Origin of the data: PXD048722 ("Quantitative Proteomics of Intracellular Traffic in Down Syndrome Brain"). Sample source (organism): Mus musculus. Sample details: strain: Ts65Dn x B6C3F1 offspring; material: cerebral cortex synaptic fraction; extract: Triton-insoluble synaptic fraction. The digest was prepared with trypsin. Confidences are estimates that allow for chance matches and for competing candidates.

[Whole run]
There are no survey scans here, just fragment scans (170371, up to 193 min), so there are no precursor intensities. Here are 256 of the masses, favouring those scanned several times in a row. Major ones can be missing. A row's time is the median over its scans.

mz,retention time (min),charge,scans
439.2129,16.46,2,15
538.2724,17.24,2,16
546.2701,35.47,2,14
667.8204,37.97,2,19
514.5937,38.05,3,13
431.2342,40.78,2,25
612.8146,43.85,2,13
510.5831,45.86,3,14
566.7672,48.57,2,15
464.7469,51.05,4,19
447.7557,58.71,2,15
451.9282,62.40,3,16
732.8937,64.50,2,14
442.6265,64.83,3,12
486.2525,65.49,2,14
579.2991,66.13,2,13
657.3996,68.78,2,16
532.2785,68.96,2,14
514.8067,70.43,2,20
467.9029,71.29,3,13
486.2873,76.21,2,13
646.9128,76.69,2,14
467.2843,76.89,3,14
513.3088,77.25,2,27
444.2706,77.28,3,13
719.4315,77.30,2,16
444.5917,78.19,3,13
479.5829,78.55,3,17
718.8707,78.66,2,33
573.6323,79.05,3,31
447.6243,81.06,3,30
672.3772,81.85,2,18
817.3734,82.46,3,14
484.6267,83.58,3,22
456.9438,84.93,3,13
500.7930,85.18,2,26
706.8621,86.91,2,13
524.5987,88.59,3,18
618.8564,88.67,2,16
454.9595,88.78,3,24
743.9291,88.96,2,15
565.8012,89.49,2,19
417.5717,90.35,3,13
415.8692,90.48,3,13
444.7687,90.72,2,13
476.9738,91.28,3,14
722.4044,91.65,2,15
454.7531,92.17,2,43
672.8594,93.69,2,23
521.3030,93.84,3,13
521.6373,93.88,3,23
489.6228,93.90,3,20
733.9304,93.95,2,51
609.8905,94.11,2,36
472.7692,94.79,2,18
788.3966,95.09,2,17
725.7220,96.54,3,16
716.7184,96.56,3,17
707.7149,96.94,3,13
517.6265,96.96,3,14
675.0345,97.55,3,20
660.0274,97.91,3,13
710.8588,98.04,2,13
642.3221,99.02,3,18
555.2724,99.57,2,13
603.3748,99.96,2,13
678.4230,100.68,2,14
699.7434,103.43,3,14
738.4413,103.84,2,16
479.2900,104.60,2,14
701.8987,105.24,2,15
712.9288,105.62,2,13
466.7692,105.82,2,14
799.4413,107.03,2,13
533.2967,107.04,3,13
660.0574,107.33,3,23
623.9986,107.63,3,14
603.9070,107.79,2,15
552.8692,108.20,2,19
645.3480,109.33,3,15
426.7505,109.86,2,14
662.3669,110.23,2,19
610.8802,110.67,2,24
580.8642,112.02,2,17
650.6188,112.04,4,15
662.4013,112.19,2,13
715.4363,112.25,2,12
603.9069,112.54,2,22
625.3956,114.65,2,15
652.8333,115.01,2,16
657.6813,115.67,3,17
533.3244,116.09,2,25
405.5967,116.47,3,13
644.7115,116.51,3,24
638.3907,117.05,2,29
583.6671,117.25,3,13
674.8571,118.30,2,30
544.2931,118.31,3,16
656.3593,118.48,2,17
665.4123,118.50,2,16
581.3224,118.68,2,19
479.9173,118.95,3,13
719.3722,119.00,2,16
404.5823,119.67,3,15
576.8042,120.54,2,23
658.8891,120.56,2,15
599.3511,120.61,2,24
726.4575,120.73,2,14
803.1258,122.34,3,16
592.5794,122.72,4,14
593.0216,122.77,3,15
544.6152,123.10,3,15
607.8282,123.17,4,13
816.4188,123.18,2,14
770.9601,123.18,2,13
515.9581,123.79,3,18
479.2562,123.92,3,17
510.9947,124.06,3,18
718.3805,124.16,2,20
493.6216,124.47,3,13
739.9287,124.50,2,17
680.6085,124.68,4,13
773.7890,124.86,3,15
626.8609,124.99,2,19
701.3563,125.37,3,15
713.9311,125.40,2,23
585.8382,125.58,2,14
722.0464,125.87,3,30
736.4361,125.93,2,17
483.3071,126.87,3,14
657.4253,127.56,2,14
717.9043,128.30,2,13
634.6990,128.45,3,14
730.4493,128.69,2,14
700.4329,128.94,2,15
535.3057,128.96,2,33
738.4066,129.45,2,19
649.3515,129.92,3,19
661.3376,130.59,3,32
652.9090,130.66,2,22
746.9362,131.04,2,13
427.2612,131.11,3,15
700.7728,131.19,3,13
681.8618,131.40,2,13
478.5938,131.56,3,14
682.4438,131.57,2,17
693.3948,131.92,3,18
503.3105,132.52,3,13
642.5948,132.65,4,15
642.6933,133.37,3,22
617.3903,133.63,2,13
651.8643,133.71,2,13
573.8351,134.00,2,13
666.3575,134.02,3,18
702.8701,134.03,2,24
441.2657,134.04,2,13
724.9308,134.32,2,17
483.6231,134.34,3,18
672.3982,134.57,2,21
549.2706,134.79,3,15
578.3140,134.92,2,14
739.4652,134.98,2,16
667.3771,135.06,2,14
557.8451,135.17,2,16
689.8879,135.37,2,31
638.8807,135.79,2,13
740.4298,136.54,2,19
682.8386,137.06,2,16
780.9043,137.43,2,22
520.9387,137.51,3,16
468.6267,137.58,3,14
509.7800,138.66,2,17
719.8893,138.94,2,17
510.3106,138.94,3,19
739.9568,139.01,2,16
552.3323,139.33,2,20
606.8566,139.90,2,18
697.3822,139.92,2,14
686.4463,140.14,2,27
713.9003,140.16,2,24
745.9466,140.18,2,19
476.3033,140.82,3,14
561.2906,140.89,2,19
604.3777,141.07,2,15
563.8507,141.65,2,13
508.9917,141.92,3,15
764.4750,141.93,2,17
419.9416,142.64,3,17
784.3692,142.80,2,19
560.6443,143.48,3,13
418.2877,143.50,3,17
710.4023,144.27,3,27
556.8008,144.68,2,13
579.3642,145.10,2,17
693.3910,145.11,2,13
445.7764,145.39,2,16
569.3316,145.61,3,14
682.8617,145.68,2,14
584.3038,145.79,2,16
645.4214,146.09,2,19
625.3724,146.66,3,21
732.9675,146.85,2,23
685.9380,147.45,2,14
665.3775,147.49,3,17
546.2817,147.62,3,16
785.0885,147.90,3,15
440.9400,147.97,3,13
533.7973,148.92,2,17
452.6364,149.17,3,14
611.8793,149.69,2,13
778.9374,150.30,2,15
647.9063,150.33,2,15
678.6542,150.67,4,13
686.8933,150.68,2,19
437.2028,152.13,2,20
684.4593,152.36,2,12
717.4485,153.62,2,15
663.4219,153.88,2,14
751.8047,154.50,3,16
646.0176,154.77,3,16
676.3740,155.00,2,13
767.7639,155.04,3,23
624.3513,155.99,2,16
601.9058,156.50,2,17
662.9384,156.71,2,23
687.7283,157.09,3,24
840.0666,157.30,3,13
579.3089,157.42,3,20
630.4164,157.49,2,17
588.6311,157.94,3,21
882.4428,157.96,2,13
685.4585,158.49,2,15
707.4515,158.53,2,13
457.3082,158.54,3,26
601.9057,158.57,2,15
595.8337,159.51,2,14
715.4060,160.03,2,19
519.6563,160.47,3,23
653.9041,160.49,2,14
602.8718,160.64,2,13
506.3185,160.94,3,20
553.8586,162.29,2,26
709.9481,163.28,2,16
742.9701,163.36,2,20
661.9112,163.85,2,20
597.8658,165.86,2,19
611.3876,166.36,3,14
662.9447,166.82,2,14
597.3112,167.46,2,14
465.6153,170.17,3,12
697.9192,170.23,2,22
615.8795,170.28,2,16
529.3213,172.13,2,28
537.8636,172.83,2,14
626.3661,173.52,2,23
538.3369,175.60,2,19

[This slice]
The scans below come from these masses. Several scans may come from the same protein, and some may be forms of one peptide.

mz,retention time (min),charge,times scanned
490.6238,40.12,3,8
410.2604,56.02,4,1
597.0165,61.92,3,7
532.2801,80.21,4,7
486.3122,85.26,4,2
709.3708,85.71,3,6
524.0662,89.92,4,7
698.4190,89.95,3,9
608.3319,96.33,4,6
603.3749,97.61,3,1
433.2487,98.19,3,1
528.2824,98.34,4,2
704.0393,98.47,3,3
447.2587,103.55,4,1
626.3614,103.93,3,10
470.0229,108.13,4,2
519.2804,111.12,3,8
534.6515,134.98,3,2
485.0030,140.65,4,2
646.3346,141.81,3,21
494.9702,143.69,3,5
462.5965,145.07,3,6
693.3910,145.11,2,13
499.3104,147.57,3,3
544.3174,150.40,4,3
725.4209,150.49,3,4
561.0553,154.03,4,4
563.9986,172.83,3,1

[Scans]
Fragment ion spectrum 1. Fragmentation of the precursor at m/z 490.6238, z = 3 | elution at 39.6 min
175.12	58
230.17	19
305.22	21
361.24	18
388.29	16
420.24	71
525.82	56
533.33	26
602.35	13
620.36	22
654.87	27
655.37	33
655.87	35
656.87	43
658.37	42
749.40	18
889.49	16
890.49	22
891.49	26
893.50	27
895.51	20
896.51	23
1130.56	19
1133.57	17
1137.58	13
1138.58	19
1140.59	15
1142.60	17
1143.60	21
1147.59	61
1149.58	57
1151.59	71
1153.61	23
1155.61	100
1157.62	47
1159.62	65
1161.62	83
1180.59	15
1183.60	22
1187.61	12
Candidates:
- (+304.21)-DISENK(+304.21)R (95%)
Assignments: 420.24 is b1; 175.12 is y1; 525.82 is y6(2+); 533.33 is b2; 620.36 is b3; 305.22 is cleaved tag; 361.24 is y3(2+); 749.40 is b4; 602.35 is b3-H2O

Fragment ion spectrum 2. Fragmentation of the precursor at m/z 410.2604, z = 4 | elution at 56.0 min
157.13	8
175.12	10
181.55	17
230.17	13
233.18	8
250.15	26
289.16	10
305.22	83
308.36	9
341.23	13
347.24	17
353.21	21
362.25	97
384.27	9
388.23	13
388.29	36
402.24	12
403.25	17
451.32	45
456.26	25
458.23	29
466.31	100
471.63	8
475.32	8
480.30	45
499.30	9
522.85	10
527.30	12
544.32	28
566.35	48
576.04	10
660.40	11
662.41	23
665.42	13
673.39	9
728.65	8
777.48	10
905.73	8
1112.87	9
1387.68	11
Candidates:
- ALRDAK(+304.21)LDK(+304.21) (99%)
Assignments: 305.22 is cleaved tag; 566.35 is y2; 451.32 is y1; 480.30 is b6(2+); 456.26 is b4; 662.41 is y3-NH3; 341.23 is b3; 527.30 is b5; 499.30 is a5; 157.13 is a2

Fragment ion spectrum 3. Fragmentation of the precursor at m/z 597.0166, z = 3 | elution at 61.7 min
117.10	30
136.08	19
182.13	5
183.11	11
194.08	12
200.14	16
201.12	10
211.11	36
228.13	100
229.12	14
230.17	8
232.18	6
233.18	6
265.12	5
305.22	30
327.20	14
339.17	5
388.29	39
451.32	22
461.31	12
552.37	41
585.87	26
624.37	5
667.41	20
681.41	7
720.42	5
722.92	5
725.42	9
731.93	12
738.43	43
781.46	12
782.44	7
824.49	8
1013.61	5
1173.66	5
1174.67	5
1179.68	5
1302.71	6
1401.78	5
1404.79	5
Candidates:
- VQVEYK(+304.21)GETK(+304.21) (99%)
Assignments: 228.13 is b2; 738.43 is y4; 552.37 is y2; 211.11 is b2-NH3; 305.22 is cleaved tag; 585.87 is y5(2+); 451.32 is y1; 667.41 is y6(2+); 136.08 is immonium Y; 200.14 is a2; 327.20 is b3; 229.12 is internal-VE; 731.93 is y7(2+); 781.46 is y8(2+); 201.12 is internal-VE-CO; 725.42 is internal-EYK(+304.21); 824.49 is internal-VEYK(+304.21); 782.44 is internal-EYK(+304.21)G; 681.41 is y3; 722.92 is y7-H2O(2+); 720.42 is y4-H2O

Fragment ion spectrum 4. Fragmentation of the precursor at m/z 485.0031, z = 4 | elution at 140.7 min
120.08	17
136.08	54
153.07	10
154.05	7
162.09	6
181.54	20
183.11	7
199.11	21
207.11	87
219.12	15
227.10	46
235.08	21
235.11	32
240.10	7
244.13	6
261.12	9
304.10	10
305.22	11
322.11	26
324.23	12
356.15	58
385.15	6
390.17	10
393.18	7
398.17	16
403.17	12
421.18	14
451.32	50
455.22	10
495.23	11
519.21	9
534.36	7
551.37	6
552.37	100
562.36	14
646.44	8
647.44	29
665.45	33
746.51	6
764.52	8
Candidates:
- SFYPEEVSSM(+15.99)VLTK(+304.21) (98%)
Assignments: 552.37 is y2; 207.11 is a2; 356.15 is internal-PEE; 136.08 is immonium Y; 451.32 is y1; 227.10 is internal-PE; 665.45 is y3; 235.11 is b2; 647.44 is y3-H2O; 322.11 is internal-SSM(+15.99); 235.08 is internal-SM(+15.99); 199.11 is internal-PE-CO; 120.08 is immonium F; 398.17 is b3; 421.18 is internal-VSSM(+15.99); 324.23 is y3-H2O(2+); 495.23 is b4; 305.22 is cleaved tag; 304.10 is internal-SSM(+15.99)-H2O; 455.22 is internal-PEEV; 390.17 is internal-YPE; 519.21 is internal-YPEE; 261.12 is internal-YP; 764.52 is y4; 534.36 is y2-H2O; 746.51 is y4-H2O

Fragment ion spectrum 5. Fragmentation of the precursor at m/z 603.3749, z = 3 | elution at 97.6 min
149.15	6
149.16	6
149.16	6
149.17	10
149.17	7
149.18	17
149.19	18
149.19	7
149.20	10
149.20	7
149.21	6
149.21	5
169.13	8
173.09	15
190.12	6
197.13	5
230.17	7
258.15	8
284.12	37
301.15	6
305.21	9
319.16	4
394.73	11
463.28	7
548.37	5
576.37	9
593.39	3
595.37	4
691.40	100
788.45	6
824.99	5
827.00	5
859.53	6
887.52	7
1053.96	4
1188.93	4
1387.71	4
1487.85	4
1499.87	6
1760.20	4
Candidates:
- (+304.21)-GTLDPVEK(+304.21)ALR isolated at M+1 (80%)
Assignments: 691.40 is b4; 305.21 is cleaved tag; 576.37 is b3; 887.52 is b6; 463.28 is b2; 859.53 is a6; 788.45 is b5; 548.37 is a3

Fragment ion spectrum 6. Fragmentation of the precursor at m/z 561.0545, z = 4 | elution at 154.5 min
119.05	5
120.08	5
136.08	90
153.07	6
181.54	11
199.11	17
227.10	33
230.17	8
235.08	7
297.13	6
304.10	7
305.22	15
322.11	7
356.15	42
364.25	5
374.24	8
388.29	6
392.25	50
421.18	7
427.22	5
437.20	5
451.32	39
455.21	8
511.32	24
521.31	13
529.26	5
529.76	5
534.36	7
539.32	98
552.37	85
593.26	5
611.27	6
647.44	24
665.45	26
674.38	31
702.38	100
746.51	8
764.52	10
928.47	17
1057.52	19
Compared with scan 4, this peptide measures about 304.21 Da heavier. Shared peaks include that scan's y1, y2, y3 and y4. Moved by the same mass: scan 4's b2 to 539.32, b3 to 702.38.
Candidates:
- (+304.21)-SFYPEEVSSM(+15.99)VLTK(+304.21) (99%)
Assignments: 702.38 is b3; 539.32 is b2; 136.08 is immonium Y; 552.37 is y2; 392.25 is b1; 356.15 is internal-PEE; 451.32 is y1; 227.10 is internal-PE; 674.38 is a3; 665.45 is y3; 647.44 is y3-H2O; 511.32 is a2; 1057.52 is b6; 928.47 is b5; 199.11 is internal-PE-CO; 305.22 is cleaved tag; 521.31 is b2-H2O; 764.52 is y4; 455.21 is internal-PEEV; 746.51 is y4-H2O; 235.08 is internal-SM(+15.99); 534.36 is y2-H2O; 322.11 is internal-SSM(+15.99); 421.18 is internal-VSSM(+15.99); 304.10 is internal-SSM(+15.99)-H2O; 364.25 is a1; 120.08 is immonium F

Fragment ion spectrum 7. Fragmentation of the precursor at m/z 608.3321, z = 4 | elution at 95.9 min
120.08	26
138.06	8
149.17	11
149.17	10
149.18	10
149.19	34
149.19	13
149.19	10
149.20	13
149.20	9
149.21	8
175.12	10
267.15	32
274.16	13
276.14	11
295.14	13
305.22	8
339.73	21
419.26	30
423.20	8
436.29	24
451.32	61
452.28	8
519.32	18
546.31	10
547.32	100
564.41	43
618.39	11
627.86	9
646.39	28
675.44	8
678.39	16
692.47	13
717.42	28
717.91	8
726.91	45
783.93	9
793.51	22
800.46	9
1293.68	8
Candidates:
- (+304.21)-NQVAM(+15.99)NPTNTVFDAK(+304.21)R (99%)
Assignments: 547.32 is b2; 726.91 is y10(2+); 419.26 is b1; 717.42 is b4; 646.39 is b3; 120.08 is immonium F; 339.73 is y3(2+); 519.32 is a2; 678.39 is y9(2+); 618.39 is a3; 175.12 is y1; 627.86 is y8(2+); 783.93 is y11(2+); 800.46 is b5-CH4SO; 305.22 is cleaved tag; 717.91 is y10-H2O(2+)

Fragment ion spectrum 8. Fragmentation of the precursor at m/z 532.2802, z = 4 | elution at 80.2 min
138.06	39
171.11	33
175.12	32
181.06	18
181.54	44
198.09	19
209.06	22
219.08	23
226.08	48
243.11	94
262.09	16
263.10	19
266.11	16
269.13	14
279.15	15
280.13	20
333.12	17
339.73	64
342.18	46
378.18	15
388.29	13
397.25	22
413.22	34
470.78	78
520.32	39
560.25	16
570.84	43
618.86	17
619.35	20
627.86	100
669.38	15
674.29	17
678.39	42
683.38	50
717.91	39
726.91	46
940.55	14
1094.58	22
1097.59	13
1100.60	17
Against scan 7, this peptide measures about 304.21 Da lighter. The peaks in common include scan 7's y1, y3(2+), y8(2+), y9(2+) and y10(2+). Shifted by that mass: scan 7's b2 to 243.11, b3 to 342.18, b4 to 413.22.
Candidates:
- NQVAM(+15.99)NPTNTVFDAK(+304.21)R (99%)
Assignments: 627.86 is y8(2+); 243.11 is b2; 470.78 is y5(2+); 339.73 is y3(2+); 226.08 is b2-NH3; 726.91 is y10(2+); 342.18 is b3; 570.84 is y7(2+); 678.39 is y9(2+); 520.32 is y6(2+); 717.91 is y10-H2O(2+); 413.22 is b4; 171.11 is internal-VA; 175.12 is y1; 219.08 is internal-AM(+15.99); 397.25 is y4(2+); 619.35 is y8-NH3(2+); 263.10 is internal-FD; 674.29 is b6; 333.12 is internal-AM(+15.99)N; 618.86 is y8-H2O(2+); 560.25 is b5; 262.09 is internal-M(+15.99)N; 669.38 is y9-H2O(2+); 940.55 is y5

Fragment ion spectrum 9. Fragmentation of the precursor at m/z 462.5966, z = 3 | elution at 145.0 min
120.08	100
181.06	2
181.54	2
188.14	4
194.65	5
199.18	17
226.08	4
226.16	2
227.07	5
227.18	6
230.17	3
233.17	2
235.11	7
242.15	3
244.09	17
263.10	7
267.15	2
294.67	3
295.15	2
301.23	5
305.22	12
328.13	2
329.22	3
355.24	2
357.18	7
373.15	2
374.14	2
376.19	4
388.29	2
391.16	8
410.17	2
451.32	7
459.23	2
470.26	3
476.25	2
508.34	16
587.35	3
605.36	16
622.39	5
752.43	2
Candidates:
- LLQDFFNGK(+304.21) (99%)
Assignments: 120.08 is immonium F; 244.09 is internal-QD; 199.18 is a2; 508.34 is y2; 605.36 is y3-NH3; 305.22 is cleaved tag; 391.16 is internal-QDF; 451.32 is y1; 263.10 is internal-DF; 235.11 is internal-DF-CO; 357.18 is internal-LQD; 227.18 is b2; 622.39 is y3; 242.15 is internal-LQ; 470.26 is b4; 267.15 is internal-FF-CO; 226.16 is y1(2+); 752.43 is y4-NH3; 410.17 is internal-DFF; 355.24 is b3; 295.15 is internal-FF

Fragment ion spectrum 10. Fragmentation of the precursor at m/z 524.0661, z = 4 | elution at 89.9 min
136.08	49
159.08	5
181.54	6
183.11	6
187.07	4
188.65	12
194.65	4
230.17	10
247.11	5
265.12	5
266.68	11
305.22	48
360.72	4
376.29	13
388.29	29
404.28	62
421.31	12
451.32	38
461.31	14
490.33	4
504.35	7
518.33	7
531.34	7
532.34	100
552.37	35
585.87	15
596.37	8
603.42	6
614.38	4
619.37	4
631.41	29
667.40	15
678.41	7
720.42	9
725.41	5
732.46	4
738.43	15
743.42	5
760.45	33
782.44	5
Against scan 3, the neutral mass is about 304.21 Da heavier. The peaks in common include scan 3's y1, y2, y4, y5(2+) and y6(2+). Shifted by that mass: scan 3's b2 to 532.34, b3 to 631.41.
Candidates:
- (+304.21)-VQVEYK(+304.21)GETK(+304.21) (99%)
Assignments: 532.34 is b2; 404.28 is b1; 136.08 is immonium Y; 305.22 is cleaved tag; 451.32 is y1; 552.37 is y2; 760.45 is b4; 631.41 is b3; 585.87 is y5(2+); 738.43 is y4; 667.40 is y6(2+); 376.29 is a1; 720.42 is y4-H2O; 596.37 is internal-YK(+304.21); 678.41 is b6(2+); 504.35 is a2; 603.42 is a3; 725.41 is internal-EYK(+304.21); 782.44 is internal-EYK(+304.21)G; 743.42 is b4-NH3; 159.08 is internal-GE-CO; 360.72 is y4-H2O(2+); 187.07 is internal-GE; 619.37 is internal-K(+304.21)GE; 490.33 is internal-K(+304.21)G; 732.46 is a4; 614.38 is b3-NH3

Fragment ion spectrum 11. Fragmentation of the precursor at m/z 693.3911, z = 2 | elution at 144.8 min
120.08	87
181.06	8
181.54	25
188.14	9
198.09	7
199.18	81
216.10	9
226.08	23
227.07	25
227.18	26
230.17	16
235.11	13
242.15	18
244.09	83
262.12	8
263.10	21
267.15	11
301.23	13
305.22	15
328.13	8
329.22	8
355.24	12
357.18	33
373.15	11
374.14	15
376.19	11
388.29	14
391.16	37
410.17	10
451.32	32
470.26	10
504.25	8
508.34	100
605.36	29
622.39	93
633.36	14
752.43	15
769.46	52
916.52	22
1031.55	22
Same neutral mass as scan 9, in a different charge state and at about the same time. The peaks in common include scan 9's b2, b3, b4, y1, y2 and y3.
Candidates:
- LLQDFFNGK(+304.21) (99%)
Assignments: 508.34 is y2; 622.39 is y3; 120.08 is immonium F; 244.09 is internal-QD; 199.18 is a2; 769.46 is y4; 391.16 is internal-QDF; 357.18 is internal-LQD; 451.32 is y1; 605.36 is y3-NH3; 227.18 is b2; 1031.55 is y6; 916.52 is y5; 263.10 is internal-DF; 242.15 is internal-LQ; 305.22 is cleaved tag; 752.43 is y4-NH3; 235.11 is internal-DF-CO; 355.24 is b3; 410.17 is internal-DFF; 470.26 is b4; 216.10 is internal-QD-CO; 262.12 is internal-FN; 504.25 is internal-LQDF

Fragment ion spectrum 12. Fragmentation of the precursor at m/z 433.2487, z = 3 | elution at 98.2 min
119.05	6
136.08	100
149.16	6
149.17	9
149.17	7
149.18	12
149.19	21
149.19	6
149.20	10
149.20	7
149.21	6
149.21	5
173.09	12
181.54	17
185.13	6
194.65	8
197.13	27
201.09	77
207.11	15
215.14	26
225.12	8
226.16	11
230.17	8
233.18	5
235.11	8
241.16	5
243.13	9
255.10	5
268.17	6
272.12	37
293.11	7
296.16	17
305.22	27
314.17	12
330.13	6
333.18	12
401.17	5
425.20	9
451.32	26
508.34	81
Candidates:
- EIAEAYLGK(+304.21) (95%)
Assignments: 136.08 is immonium Y; 508.34 is y2; 201.09 is internal-AE; 272.12 is internal-AEA; 305.22 is cleaved tag; 215.14 is a2; 451.32 is y1; 296.16 is b3-H2O; 207.11 is internal-AY-CO; 173.09 is internal-AE-CO; 314.17 is b3; 226.16 is y1(2+); 425.20 is b4-H2O; 243.13 is b2; 225.12 is b2-H2O; 235.11 is internal-AY; 185.13 is internal-IA

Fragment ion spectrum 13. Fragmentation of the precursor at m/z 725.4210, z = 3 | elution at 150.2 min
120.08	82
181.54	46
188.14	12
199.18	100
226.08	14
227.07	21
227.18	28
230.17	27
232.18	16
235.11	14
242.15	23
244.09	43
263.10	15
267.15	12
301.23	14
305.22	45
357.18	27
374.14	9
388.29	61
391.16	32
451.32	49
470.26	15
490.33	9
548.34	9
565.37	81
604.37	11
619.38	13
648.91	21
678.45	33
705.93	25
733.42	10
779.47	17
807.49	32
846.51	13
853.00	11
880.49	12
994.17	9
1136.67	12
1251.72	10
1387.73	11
Against scan 9, this peptide measures about 788.47 Da heavier. Recurring here: that scan's b2, b4 and y1.
Candidates:
- LLQDFFNGK(+304.21)ELNK(+304.21) (99%)
Assignments: 199.18 is a2; 120.08 is immonium F; 565.37 is y2; 451.32 is y1; 305.22 is cleaved tag; 244.09 is internal-QD; 678.45 is y3; 807.49 is y4; 391.16 is internal-QDF; 227.18 is b2; 357.18 is internal-LQD; 705.93 is y7(2+); 242.15 is internal-LQ; 648.91 is y6(2+); 779.47 is y8(2+); 470.26 is b4; 263.10 is internal-DF; 235.11 is internal-DF-CO; 619.38 is internal-GK(+304.21)E; 604.37 is internal-NGK(+304.21); 853.00 is y9(2+); 733.42 is internal-NGK(+304.21)E; 490.33 is internal-GK(+304.21); 548.34 is y2-NH3

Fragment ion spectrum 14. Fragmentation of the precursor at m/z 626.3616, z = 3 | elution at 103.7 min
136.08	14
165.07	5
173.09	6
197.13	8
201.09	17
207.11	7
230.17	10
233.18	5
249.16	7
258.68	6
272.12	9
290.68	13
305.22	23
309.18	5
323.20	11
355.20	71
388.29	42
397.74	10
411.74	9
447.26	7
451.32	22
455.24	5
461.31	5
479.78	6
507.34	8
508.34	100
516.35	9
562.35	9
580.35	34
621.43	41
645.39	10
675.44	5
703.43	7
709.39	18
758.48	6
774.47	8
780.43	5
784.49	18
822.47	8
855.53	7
Compared with scan 12, the neutral mass is about 579.34 Da heavier. Shared peaks include that scan's y1 and y2. Moved by the same mass: scan 12's b2 to 822.47 (b4 here).
Candidates:
- M(+15.99)K(+304.21)EIAEAYLGK(+304.21) (99%)
Assignments: 508.34 is y2; 355.20 is b3(2+); 621.43 is y3; 580.35 is b2; 305.22 is cleaved tag; 451.32 is y1; 784.49 is y4; 709.39 is b3; 201.09 is internal-AE; 136.08 is immonium Y; 290.68 is b2(2+); 645.39 is b3-CH4SO; 272.12 is internal-AEA; 516.35 is b2-CH4SO; 562.35 is internal-K(+304.21)E; 411.74 is b4(2+); 822.47 is b4; 447.26 is b5(2+); 855.53 is y5; 758.48 is b4-CH4SO; 173.09 is internal-AE-CO; 675.44 is internal-K(+304.21)EI

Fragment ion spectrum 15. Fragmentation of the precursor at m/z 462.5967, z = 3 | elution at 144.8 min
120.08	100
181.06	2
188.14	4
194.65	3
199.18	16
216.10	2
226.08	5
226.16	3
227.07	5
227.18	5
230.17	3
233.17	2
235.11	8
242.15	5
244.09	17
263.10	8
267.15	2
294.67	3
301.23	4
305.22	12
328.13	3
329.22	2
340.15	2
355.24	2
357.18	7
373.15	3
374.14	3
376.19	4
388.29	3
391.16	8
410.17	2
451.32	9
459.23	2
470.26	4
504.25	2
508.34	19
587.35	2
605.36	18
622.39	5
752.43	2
The same precursor as scan 9 and at about the same time. The peaks in common include that scan's b2, b3, b4, y1, y1(2+), y2 and y3.
Candidates:
- LLQDFFNGK(+304.21) (99%)
Assignments: 120.08 is immonium F; 508.34 is y2; 605.36 is y3-NH3; 244.09 is internal-QD; 199.18 is a2; 305.22 is cleaved tag; 451.32 is y1; 391.16 is internal-QDF; 263.10 is internal-DF; 235.11 is internal-DF-CO; 357.18 is internal-LQD; 622.39 is y3; 227.18 is b2; 242.15 is internal-LQ; 470.26 is b4; 226.16 is y1(2+); 410.17 is internal-DFF; 504.25 is internal-LQDF; 355.24 is b3; 216.10 is internal-QD-CO; 752.43 is y4-NH3

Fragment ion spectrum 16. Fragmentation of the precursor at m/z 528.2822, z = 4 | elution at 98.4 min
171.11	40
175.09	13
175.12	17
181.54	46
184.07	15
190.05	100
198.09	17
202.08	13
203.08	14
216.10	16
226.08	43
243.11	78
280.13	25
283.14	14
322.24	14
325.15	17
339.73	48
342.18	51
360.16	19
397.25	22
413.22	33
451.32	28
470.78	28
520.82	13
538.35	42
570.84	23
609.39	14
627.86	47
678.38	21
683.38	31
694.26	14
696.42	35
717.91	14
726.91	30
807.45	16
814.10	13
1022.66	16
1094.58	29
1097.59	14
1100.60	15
Against scan 8, this peptide measures about 15.99 Da lighter. Shared peaks include that scan's y1, y3(2+), y4(2+), y5(2+), y7(2+), y8(2+), y9(2+) and y10(2+).
Candidates:
- NQVAMNPTNTVFDAK(+304.21)R (99%)
Assignments: 243.11 is b2; 342.18 is b3; 339.73 is y3(2+); 627.86 is y8(2+); 226.08 is b2-NH3; 171.11 is internal-VA; 413.22 is b4; 726.91 is y10(2+); 470.78 is y5(2+); 570.84 is y7(2+); 397.25 is y4(2+); 678.38 is y9(2+); 175.12 is y1; 325.15 is b3-NH3; 198.09 is internal-TN-H2O; 216.10 is internal-TN; 717.91 is y10-H2O(2+); 203.08 is internal-AM; 175.09 is internal-AM-CO

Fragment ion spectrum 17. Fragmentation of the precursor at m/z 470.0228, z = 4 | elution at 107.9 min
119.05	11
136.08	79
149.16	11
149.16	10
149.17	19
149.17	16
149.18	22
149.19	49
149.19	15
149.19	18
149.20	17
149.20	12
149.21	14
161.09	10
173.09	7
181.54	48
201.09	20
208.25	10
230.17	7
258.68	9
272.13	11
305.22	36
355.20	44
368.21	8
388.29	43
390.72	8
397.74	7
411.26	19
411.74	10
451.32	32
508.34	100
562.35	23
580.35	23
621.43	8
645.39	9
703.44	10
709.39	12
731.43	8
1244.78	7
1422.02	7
The same neutral mass as scan 14, at another charge, but 4 min later. Shared peaks include that scan's b2, b3, b3(2+), b4(2+), y1, y2 and y3.
Candidates:
- M(+15.99)K(+304.21)EIAEAYLGK(+304.21) (99%)
Assignments: 508.34 is y2; 136.08 is immonium Y; 355.20 is b3(2+); 305.22 is cleaved tag; 451.32 is y1; 580.35 is b2; 709.39 is b3; 272.13 is internal-AEA; 411.74 is b4(2+); 645.39 is b3-CH4SO; 621.43 is y3

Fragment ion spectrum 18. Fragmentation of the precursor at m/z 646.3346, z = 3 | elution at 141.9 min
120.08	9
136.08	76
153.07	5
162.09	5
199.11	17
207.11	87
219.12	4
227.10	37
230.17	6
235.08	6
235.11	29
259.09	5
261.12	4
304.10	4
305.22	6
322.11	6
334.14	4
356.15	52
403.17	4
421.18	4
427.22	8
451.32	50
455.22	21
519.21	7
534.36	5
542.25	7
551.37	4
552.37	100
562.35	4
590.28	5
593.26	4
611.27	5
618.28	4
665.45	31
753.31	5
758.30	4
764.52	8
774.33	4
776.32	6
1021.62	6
Same neutral mass as scan 4, in a different charge state. Recurring here: that scan's b2, y1, y2, y3 and y4.
Candidates:
- SFYPEEVSSM(+15.99)VLTK(+304.21) (90%)
Assignments: 552.37 is y2; 207.11 is a2; 136.08 is immonium Y; 356.15 is internal-PEE; 451.32 is y1; 227.10 is internal-PE; 665.45 is y3; 235.11 is b2; 455.22 is internal-PEEV; 199.11 is internal-PE-CO; 120.08 is immonium F; 764.52 is y4; 542.25 is internal-PEEVS; 519.21 is internal-YPEE; 322.11 is internal-SSM(+15.99); 305.22 is cleaved tag; 1021.62 is y7-CH4SO; 235.08 is internal-SM(+15.99); 534.36 is y2-H2O; 753.31 is b6; 259.09 is internal-EE; 421.18 is internal-VSSM(+15.99); 304.10 is internal-SSM(+15.99)-H2O; 334.14 is internal-SM(+15.99)V; 261.12 is internal-YP

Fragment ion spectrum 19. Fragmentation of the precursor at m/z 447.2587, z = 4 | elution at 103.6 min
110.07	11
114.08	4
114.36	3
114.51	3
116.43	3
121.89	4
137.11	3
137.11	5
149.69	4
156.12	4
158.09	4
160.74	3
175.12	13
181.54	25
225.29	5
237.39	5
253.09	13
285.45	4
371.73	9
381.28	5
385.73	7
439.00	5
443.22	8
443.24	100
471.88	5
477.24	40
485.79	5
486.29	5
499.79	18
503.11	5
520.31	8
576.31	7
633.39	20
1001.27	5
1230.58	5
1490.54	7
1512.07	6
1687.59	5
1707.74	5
Candidates:
- (+304.21)-SQIHDIVLVGGSTR (99%)
Assignments: 443.24 is b5(2+); 477.24 is y5; 633.39 is b3; 499.79 is b6(2+); 175.12 is y1; 253.09 is internal-HD; 110.07 is immonium H; 520.31 is b2; 385.73 is b4(2+); 576.31 is y6; 158.09 is y1-NH3

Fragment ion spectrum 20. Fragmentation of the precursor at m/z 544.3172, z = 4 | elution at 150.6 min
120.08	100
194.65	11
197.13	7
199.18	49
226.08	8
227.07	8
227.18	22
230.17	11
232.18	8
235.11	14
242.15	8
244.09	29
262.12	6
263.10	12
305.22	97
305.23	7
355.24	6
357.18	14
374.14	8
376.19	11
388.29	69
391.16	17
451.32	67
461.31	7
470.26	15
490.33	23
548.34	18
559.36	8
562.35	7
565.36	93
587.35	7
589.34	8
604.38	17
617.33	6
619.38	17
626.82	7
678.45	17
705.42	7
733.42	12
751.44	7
Same neutral mass as scan 13, in a different charge state and at about the same time. Shared peaks include scan 13's b2, b4, y1, y2 and y3.
Candidates:
- LLQDFFNGK(+304.21)ELNK(+304.21) (99%)
Assignments: 120.08 is immonium F; 305.22 is cleaved tag; 565.36 is y2; 451.32 is y1; 199.18 is a2; 244.09 is internal-QD; 490.33 is internal-GK(+304.21); 227.18 is b2; 548.34 is y2-NH3; 678.45 is y3; 391.16 is internal-QDF; 604.38 is internal-NGK(+304.21); 619.38 is internal-GK(+304.21)E; 470.26 is b4; 357.18 is internal-LQD; 235.11 is internal-DF-CO; 733.42 is internal-NGK(+304.21)E; 263.10 is internal-DF; 242.15 is internal-LQ; 589.34 is a5; 751.44 is internal-FNGK(+304.21); 562.35 is internal-K(+304.21)E; 262.12 is internal-FN; 355.24 is b3; 617.33 is b5

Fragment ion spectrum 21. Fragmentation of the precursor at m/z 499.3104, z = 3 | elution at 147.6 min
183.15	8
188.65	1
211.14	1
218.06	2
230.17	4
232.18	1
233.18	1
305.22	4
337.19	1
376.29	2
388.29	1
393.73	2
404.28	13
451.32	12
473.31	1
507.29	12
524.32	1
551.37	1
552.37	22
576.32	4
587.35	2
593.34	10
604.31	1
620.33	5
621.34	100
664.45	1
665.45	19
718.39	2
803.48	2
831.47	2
Candidates:
- (+304.21)-VCNPIITK(+304.21) (99%)
Assignments: 621.34 is b3; 552.37 is y2; 665.45 is y3; 404.28 is b1; 507.29 is b2; 451.32 is y1; 593.34 is a3; 183.15 is internal-PI-CO; 305.22 is cleaved tag; 831.47 is b5; 718.39 is b4; 218.06 is internal-CN; 376.29 is a1; 803.48 is a5; 604.31 is b3-NH3; 211.14 is internal-PI

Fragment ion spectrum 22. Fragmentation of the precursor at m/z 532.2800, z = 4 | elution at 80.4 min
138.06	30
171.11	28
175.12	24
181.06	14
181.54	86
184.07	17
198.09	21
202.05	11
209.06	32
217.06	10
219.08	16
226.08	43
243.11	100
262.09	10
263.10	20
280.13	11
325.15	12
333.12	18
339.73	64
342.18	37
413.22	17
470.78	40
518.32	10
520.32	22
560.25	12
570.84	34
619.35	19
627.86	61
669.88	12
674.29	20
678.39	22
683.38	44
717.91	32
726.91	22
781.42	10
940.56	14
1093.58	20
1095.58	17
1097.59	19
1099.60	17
Same precursor as scan 8 and at about the same time. The peaks in common include that scan's y3(2+), y5, y5(2+), y6(2+), y7(2+), y8(2+), y9(2+) and y10(2+).
Candidates:
- NQVAM(+15.99)NPTNTVFDAK(+304.21)R (99%)
Assignments: 243.11 is b2; 339.73 is y3(2+); 627.86 is y8(2+); 226.08 is b2-NH3; 470.78 is y5(2+); 342.18 is b3; 570.84 is y7(2+); 717.91 is y10-H2O(2+); 171.11 is internal-VA; 175.12 is y1; 520.32 is y6(2+); 726.91 is y10(2+); 678.39 is y9(2+); 263.10 is internal-FD; 674.29 is b6; 619.35 is y8-NH3(2+); 333.12 is internal-AM(+15.99)N; 413.22 is b4; 219.08 is internal-AM(+15.99); 940.56 is y5; 325.15 is b3-NH3; 560.25 is b5; 669.88 is y9-NH3(2+); 262.09 is internal-M(+15.99)N

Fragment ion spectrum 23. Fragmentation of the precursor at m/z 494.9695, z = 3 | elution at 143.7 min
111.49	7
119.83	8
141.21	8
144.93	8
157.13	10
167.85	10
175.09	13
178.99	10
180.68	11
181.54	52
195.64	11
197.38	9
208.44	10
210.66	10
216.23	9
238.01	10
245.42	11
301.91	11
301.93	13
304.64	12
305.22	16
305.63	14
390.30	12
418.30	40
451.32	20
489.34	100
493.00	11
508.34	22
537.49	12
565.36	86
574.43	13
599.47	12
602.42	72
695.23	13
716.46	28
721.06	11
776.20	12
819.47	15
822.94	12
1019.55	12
Candidates:
- (+304.21)-LALNCVGGK(+304.21) (99%)
Assignments: 489.34 is b2; 565.36 is y3; 602.42 is b3; 418.30 is b1; 716.46 is b4; 508.34 is y2; 451.32 is y1; 305.22 is cleaved tag; 819.47 is b5; 574.43 is a3; 390.30 is a1

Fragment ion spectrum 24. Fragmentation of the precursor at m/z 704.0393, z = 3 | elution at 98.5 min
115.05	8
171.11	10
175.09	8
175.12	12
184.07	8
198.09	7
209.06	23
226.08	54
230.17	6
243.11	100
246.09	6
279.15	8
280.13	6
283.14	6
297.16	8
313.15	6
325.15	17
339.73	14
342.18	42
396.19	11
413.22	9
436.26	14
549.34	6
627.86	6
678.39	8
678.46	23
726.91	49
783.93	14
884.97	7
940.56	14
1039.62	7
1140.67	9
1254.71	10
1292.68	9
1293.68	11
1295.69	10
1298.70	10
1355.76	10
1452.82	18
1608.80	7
The same neutral mass as scan 16, in a different charge state and at about the same time. Recurring here: scan 16's b2, b3, b4, y1, y3(2+), y8(2+), y9(2+) and y10(2+).
Candidates:
- NQVAMNPTNTVFDAK(+304.21)R (99%)
Assignments: 243.11 is b2; 226.08 is b2-NH3; 726.91 is y10(2+); 342.18 is b3; 678.46 is y3; 1452.82 is y10; 325.15 is b3-NH3; 783.93 is y11(2+); 940.56 is y5; 339.73 is y3(2+); 175.12 is y1; 396.19 is b4-NH3; 1254.71 is y8; 1355.76 is y9; 171.11 is internal-VA; 1140.67 is y7; 413.22 is b4; 678.39 is y9(2+); 884.97 is y13(2+); 1039.62 is y6; 246.09 is internal-MN; 313.15 is internal-NPT; 627.86 is y8(2+)

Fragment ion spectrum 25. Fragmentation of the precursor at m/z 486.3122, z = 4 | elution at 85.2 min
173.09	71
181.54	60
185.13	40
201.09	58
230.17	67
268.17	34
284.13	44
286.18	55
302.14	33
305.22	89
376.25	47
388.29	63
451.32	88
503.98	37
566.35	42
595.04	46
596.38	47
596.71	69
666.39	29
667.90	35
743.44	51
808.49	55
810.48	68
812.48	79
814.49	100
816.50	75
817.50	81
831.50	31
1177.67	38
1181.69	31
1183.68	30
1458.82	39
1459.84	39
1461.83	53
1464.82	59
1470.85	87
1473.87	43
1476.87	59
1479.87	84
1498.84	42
Relative to scan 2, this peptide measures about 304.21 Da heavier. Shared peaks include that scan's y1 and y2. Moved by the same mass: that scan's b5 to 831.50.
Candidates:
- (+304.21)-ALRDAK(+304.21)LDK(+304.21) (80%)
Assignments: 305.22 is cleaved tag; 451.32 is y1; 743.44 is b4-NH3; 376.25 is b1; 566.35 is y2; 831.50 is b5

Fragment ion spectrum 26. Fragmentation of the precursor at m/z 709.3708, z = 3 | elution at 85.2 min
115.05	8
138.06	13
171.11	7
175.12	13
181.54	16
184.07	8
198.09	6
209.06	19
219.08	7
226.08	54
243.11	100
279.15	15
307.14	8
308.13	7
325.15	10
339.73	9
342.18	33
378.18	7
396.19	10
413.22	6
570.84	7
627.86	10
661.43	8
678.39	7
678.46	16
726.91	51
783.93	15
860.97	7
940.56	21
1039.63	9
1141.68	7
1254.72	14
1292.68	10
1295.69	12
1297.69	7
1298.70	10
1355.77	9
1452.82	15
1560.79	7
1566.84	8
Same neutral mass as scan 22, at another charge, but 5 min later. Shared peaks include scan 22's b4, y1, y3(2+), y5, y7(2+), y8(2+), y9(2+) and y10(2+).
Candidates:
- NQVAM(+15.99)NPTNTVFDAK(+304.21)R (99%)
Assignments: 243.11 is b2; 226.08 is b2-NH3; 726.91 is y10(2+); 342.18 is b3; 940.56 is y5; 678.46 is y3; 1452.82 is y10; 783.93 is y11(2+); 1254.72 is y8; 175.12 is y1; 325.15 is b3-NH3; 396.19 is b4-NH3; 627.86 is y8(2+); 1355.77 is y9; 339.73 is y3(2+); 1039.63 is y6; 661.43 is y3-NH3; 171.11 is internal-VA; 219.08 is internal-AM(+15.99); 570.84 is y7(2+); 678.39 is y9(2+); 413.22 is b4

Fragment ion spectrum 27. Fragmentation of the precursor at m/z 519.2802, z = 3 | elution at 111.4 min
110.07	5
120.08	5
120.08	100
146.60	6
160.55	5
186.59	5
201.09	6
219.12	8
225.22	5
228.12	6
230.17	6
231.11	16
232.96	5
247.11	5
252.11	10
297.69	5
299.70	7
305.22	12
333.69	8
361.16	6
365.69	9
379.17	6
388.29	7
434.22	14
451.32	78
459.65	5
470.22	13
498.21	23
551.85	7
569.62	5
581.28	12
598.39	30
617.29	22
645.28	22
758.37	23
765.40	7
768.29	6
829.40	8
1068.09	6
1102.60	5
Candidates:
- M(+15.99)VNHFIAEFK(+304.21) (99%)
Assignments: 120.08 is immonium F; 451.32 is y1; 598.39 is y2; 498.21 is b4; 758.37 is b6; 617.29 is a5; 645.28 is b5; 434.22 is b4-CH4SO; 470.22 is a4; 305.22 is cleaved tag; 581.28 is b5-CH4SO; 252.11 is internal-NH; 219.12 is a2; 829.40 is b7; 765.40 is b7-CH4SO; 299.70 is y2(2+); 361.16 is b3; 201.09 is internal-AE; 247.11 is b2; 110.07 is immonium H

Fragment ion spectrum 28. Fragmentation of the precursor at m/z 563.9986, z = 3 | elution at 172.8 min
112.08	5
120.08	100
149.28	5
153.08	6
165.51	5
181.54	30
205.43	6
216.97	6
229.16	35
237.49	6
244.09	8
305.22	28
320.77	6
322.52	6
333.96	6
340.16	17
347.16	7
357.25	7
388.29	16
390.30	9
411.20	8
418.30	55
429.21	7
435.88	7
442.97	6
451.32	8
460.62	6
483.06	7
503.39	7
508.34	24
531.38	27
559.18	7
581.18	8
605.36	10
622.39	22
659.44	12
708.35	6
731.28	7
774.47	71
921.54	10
Against scan 15, this peptide measures about 304.21 Da heavier. The peaks in common include that scan's y1, y2 and y3. Moved by the same mass: scan 15's b2 to 531.38, b3 to 659.44, b4 to 774.47.
Candidates:
- (+304.21)-LLQDFFNGK(+304.21) (99%)
Assignments: 120.08 is immonium F; 774.47 is b4; 418.30 is b1; 305.22 is cleaved tag; 531.38 is b2; 508.34 is y2; 622.39 is y3; 659.44 is b3; 605.36 is y3-NH3; 921.54 is b5; 390.30 is a1; 451.32 is y1; 244.09 is internal-QD; 503.39 is a2

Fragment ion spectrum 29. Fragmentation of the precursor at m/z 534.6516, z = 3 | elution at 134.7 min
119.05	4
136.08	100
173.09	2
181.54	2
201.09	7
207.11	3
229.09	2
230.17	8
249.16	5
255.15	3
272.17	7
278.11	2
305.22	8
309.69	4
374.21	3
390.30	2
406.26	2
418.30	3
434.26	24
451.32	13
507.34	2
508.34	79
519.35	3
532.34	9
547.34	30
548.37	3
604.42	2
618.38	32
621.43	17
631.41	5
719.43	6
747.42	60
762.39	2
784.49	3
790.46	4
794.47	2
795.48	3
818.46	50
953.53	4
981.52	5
Against scan 12, this peptide measures about 304.21 Da heavier. The peaks in common include scan 12's y1 and y2. Shifted by that mass: scan 12's b2 to 547.34, b3 to 618.38.
Candidates:
- (+304.21)-EIAEAYLGK(+304.21) (99%)
Assignments: 136.08 is immonium Y; 508.34 is y2; 747.42 is b4; 818.46 is b5; 618.38 is b3; 547.34 is b2; 434.26 is b1; 621.43 is y3; 451.32 is y1; 305.22 is cleaved tag; 201.09 is internal-AE; 719.43 is a4; 981.52 is b6; 790.46 is a5; 953.53 is a6; 519.35 is a2; 784.49 is y4; 406.26 is a1; 173.09 is internal-AE-CO

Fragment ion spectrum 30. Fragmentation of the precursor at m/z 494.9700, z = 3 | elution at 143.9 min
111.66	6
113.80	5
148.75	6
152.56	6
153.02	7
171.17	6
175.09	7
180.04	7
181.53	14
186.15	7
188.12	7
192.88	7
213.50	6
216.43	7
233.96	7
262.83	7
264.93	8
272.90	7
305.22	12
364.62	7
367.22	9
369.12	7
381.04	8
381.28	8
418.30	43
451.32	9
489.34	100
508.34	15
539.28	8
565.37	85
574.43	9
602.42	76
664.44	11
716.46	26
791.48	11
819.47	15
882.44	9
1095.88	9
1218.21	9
The same precursor as scan 23 and at about the same time. Shared peaks include that scan's b1, b2, b3, b4, b5, y1, y2 and y3.
Candidates:
- (+304.21)-LALNCVGGK(+304.21) (99%)
Assignments: 489.34 is b2; 565.37 is y3; 602.42 is b3; 418.30 is b1; 716.46 is b4; 508.34 is y2; 819.47 is b5; 305.22 is cleaved tag; 791.48 is a5; 664.44 is y4; 451.32 is y1; 574.43 is a3

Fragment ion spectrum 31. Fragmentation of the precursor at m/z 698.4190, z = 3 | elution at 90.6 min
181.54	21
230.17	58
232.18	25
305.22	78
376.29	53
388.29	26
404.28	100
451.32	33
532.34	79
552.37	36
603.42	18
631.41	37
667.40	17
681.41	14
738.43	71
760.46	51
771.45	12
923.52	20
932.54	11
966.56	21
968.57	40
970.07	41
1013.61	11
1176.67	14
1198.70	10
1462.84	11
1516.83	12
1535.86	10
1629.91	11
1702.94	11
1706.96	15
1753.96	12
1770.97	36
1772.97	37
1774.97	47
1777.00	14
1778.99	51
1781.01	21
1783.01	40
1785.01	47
Same neutral mass as scan 10, at another charge. Recurring here: that scan's b1, b2, b3, b4, y1, y2, y4 and y6(2+).
Candidates:
- (+304.21)-VQVEYK(+304.21)GETK(+304.21) (99%)
Assignments: 404.28 is b1; 532.34 is b2; 305.22 is cleaved tag; 738.43 is y4; 376.29 is a1; 760.46 is b4; 631.41 is b3; 552.37 is y2; 451.32 is y1; 923.52 is b5; 603.42 is a3; 667.40 is y6(2+); 681.41 is y3; 771.45 is b8(2+); 1462.84 is y7

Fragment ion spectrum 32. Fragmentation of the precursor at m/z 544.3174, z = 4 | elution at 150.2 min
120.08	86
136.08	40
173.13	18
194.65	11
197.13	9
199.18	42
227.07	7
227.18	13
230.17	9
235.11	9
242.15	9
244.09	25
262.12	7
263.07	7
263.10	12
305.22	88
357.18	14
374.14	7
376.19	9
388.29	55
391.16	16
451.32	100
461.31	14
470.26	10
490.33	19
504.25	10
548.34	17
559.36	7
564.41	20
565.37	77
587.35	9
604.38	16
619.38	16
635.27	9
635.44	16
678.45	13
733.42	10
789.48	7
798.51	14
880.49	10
Same neutral mass as scan 13, in a different charge state and at about the same time. Shared peaks include that scan's b2, b4, y1, y2 and y3.
Candidates:
- LLQDFFNGK(+304.21)ELNK(+304.21) (90%)
Assignments: 451.32 is y1; 305.22 is cleaved tag; 120.08 is immonium F; 565.37 is y2; 199.18 is a2; 244.09 is internal-QD; 490.33 is internal-GK(+304.21); 548.34 is y2-NH3; 391.16 is internal-QDF; 619.38 is internal-GK(+304.21)E; 604.38 is internal-NGK(+304.21); 357.18 is internal-LQD; 227.18 is b2; 678.45 is y3; 263.10 is internal-DF; 470.26 is b4; 733.42 is internal-NGK(+304.21)E; 504.25 is internal-LQDF; 242.15 is internal-LQ; 235.11 is internal-DF-CO; 789.48 is y4-H2O; 262.12 is internal-FN

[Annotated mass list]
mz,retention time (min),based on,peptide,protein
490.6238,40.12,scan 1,(+304.21)-DISENK(+304.21)R,Hspa8
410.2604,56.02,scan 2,ALRDAK(+304.21)LDK(+304.21),Hspa8 (or a close relative)
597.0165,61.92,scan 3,VQVEYK(+304.21)GETK(+304.21),Hspa8
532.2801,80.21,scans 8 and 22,NQVAM(+15.99)NPTNTVFDAK(+304.21)R,Hspa8
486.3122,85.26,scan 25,(+304.21)-ALRDAK(+304.21)LDK(+304.21) (uncertain),"Hspa8 (or a close relative), if the peptide is right"
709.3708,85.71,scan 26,NQVAM(+15.99)NPTNTVFDAK(+304.21)R,Hspa8
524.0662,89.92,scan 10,(+304.21)-VQVEYK(+304.21)GETK(+304.21),Hspa8
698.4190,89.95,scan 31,(+304.21)-VQVEYK(+304.21)GETK(+304.21),Hspa8
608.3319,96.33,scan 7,(+304.21)-NQVAM(+15.99)NPTNTVFDAK(+304.21)R,Hspa8
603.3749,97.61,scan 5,(+304.21)-GTLDPVEK(+304.21)ALR isolated at M+1 (uncertain),"Hspa8, if the peptide is right"
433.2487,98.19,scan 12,EIAEAYLGK(+304.21),Hspa8
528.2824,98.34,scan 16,NQVAMNPTNTVFDAK(+304.21)R,Hspa8
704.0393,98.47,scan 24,NQVAMNPTNTVFDAK(+304.21)R,Hspa8
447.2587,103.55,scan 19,(+304.21)-SQIHDIVLVGGSTR,Hspa8
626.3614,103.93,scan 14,M(+15.99)K(+304.21)EIAEAYLGK(+304.21),Hspa8
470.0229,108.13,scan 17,M(+15.99)K(+304.21)EIAEAYLGK(+304.21),Hspa8
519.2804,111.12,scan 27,M(+15.99)VNHFIAEFK(+304.21),Hspa8
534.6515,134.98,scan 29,(+304.21)-EIAEAYLGK(+304.21),Hspa8
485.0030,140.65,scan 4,SFYPEEVSSM(+15.99)VLTK(+304.21),Hspa8
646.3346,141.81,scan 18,SFYPEEVSSM(+15.99)VLTK(+304.21),Hspa8
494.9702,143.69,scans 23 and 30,(+304.21)-LALNCVGGK(+304.21),Mecr
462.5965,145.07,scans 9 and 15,LLQDFFNGK(+304.21),Hspa8 (or a close relative)
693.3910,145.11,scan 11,LLQDFFNGK(+304.21),Hspa8 (or a close relative)
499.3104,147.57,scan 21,(+304.21)-VCNPIITK(+304.21),Hspa8
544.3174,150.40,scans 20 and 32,LLQDFFNGK(+304.21)ELNK(+304.21),Hspa8 (or a close relative)
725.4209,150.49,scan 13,LLQDFFNGK(+304.21)ELNK(+304.21),Hspa8 (or a close relative)
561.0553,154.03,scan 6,(+304.21)-SFYPEEVSSM(+15.99)VLTK(+304.21),Hspa8
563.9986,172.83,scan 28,(+304.21)-LLQDFFNGK(+304.21),Hspa8 (or a close relative)

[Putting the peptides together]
- Scans 1, 2, 3, 4, 6, 7, 8, 9, 10, 11, 12, 13, 14, 15, 16, 17, 18, 19, 20, 21, 22, 24, 26, 27, 28, 29, 31 and 32: 12 peptides of Heat shock cognate 71 kDa protein (Hspa8, P63017). These scans cover residues 57-72, 103-137, 237-246, 252-258, 320-342, 349-361 and 602-609 of its 646 residues. 3 of the peptides could also come from a close relative. Scans 5 and 25 may belong here too.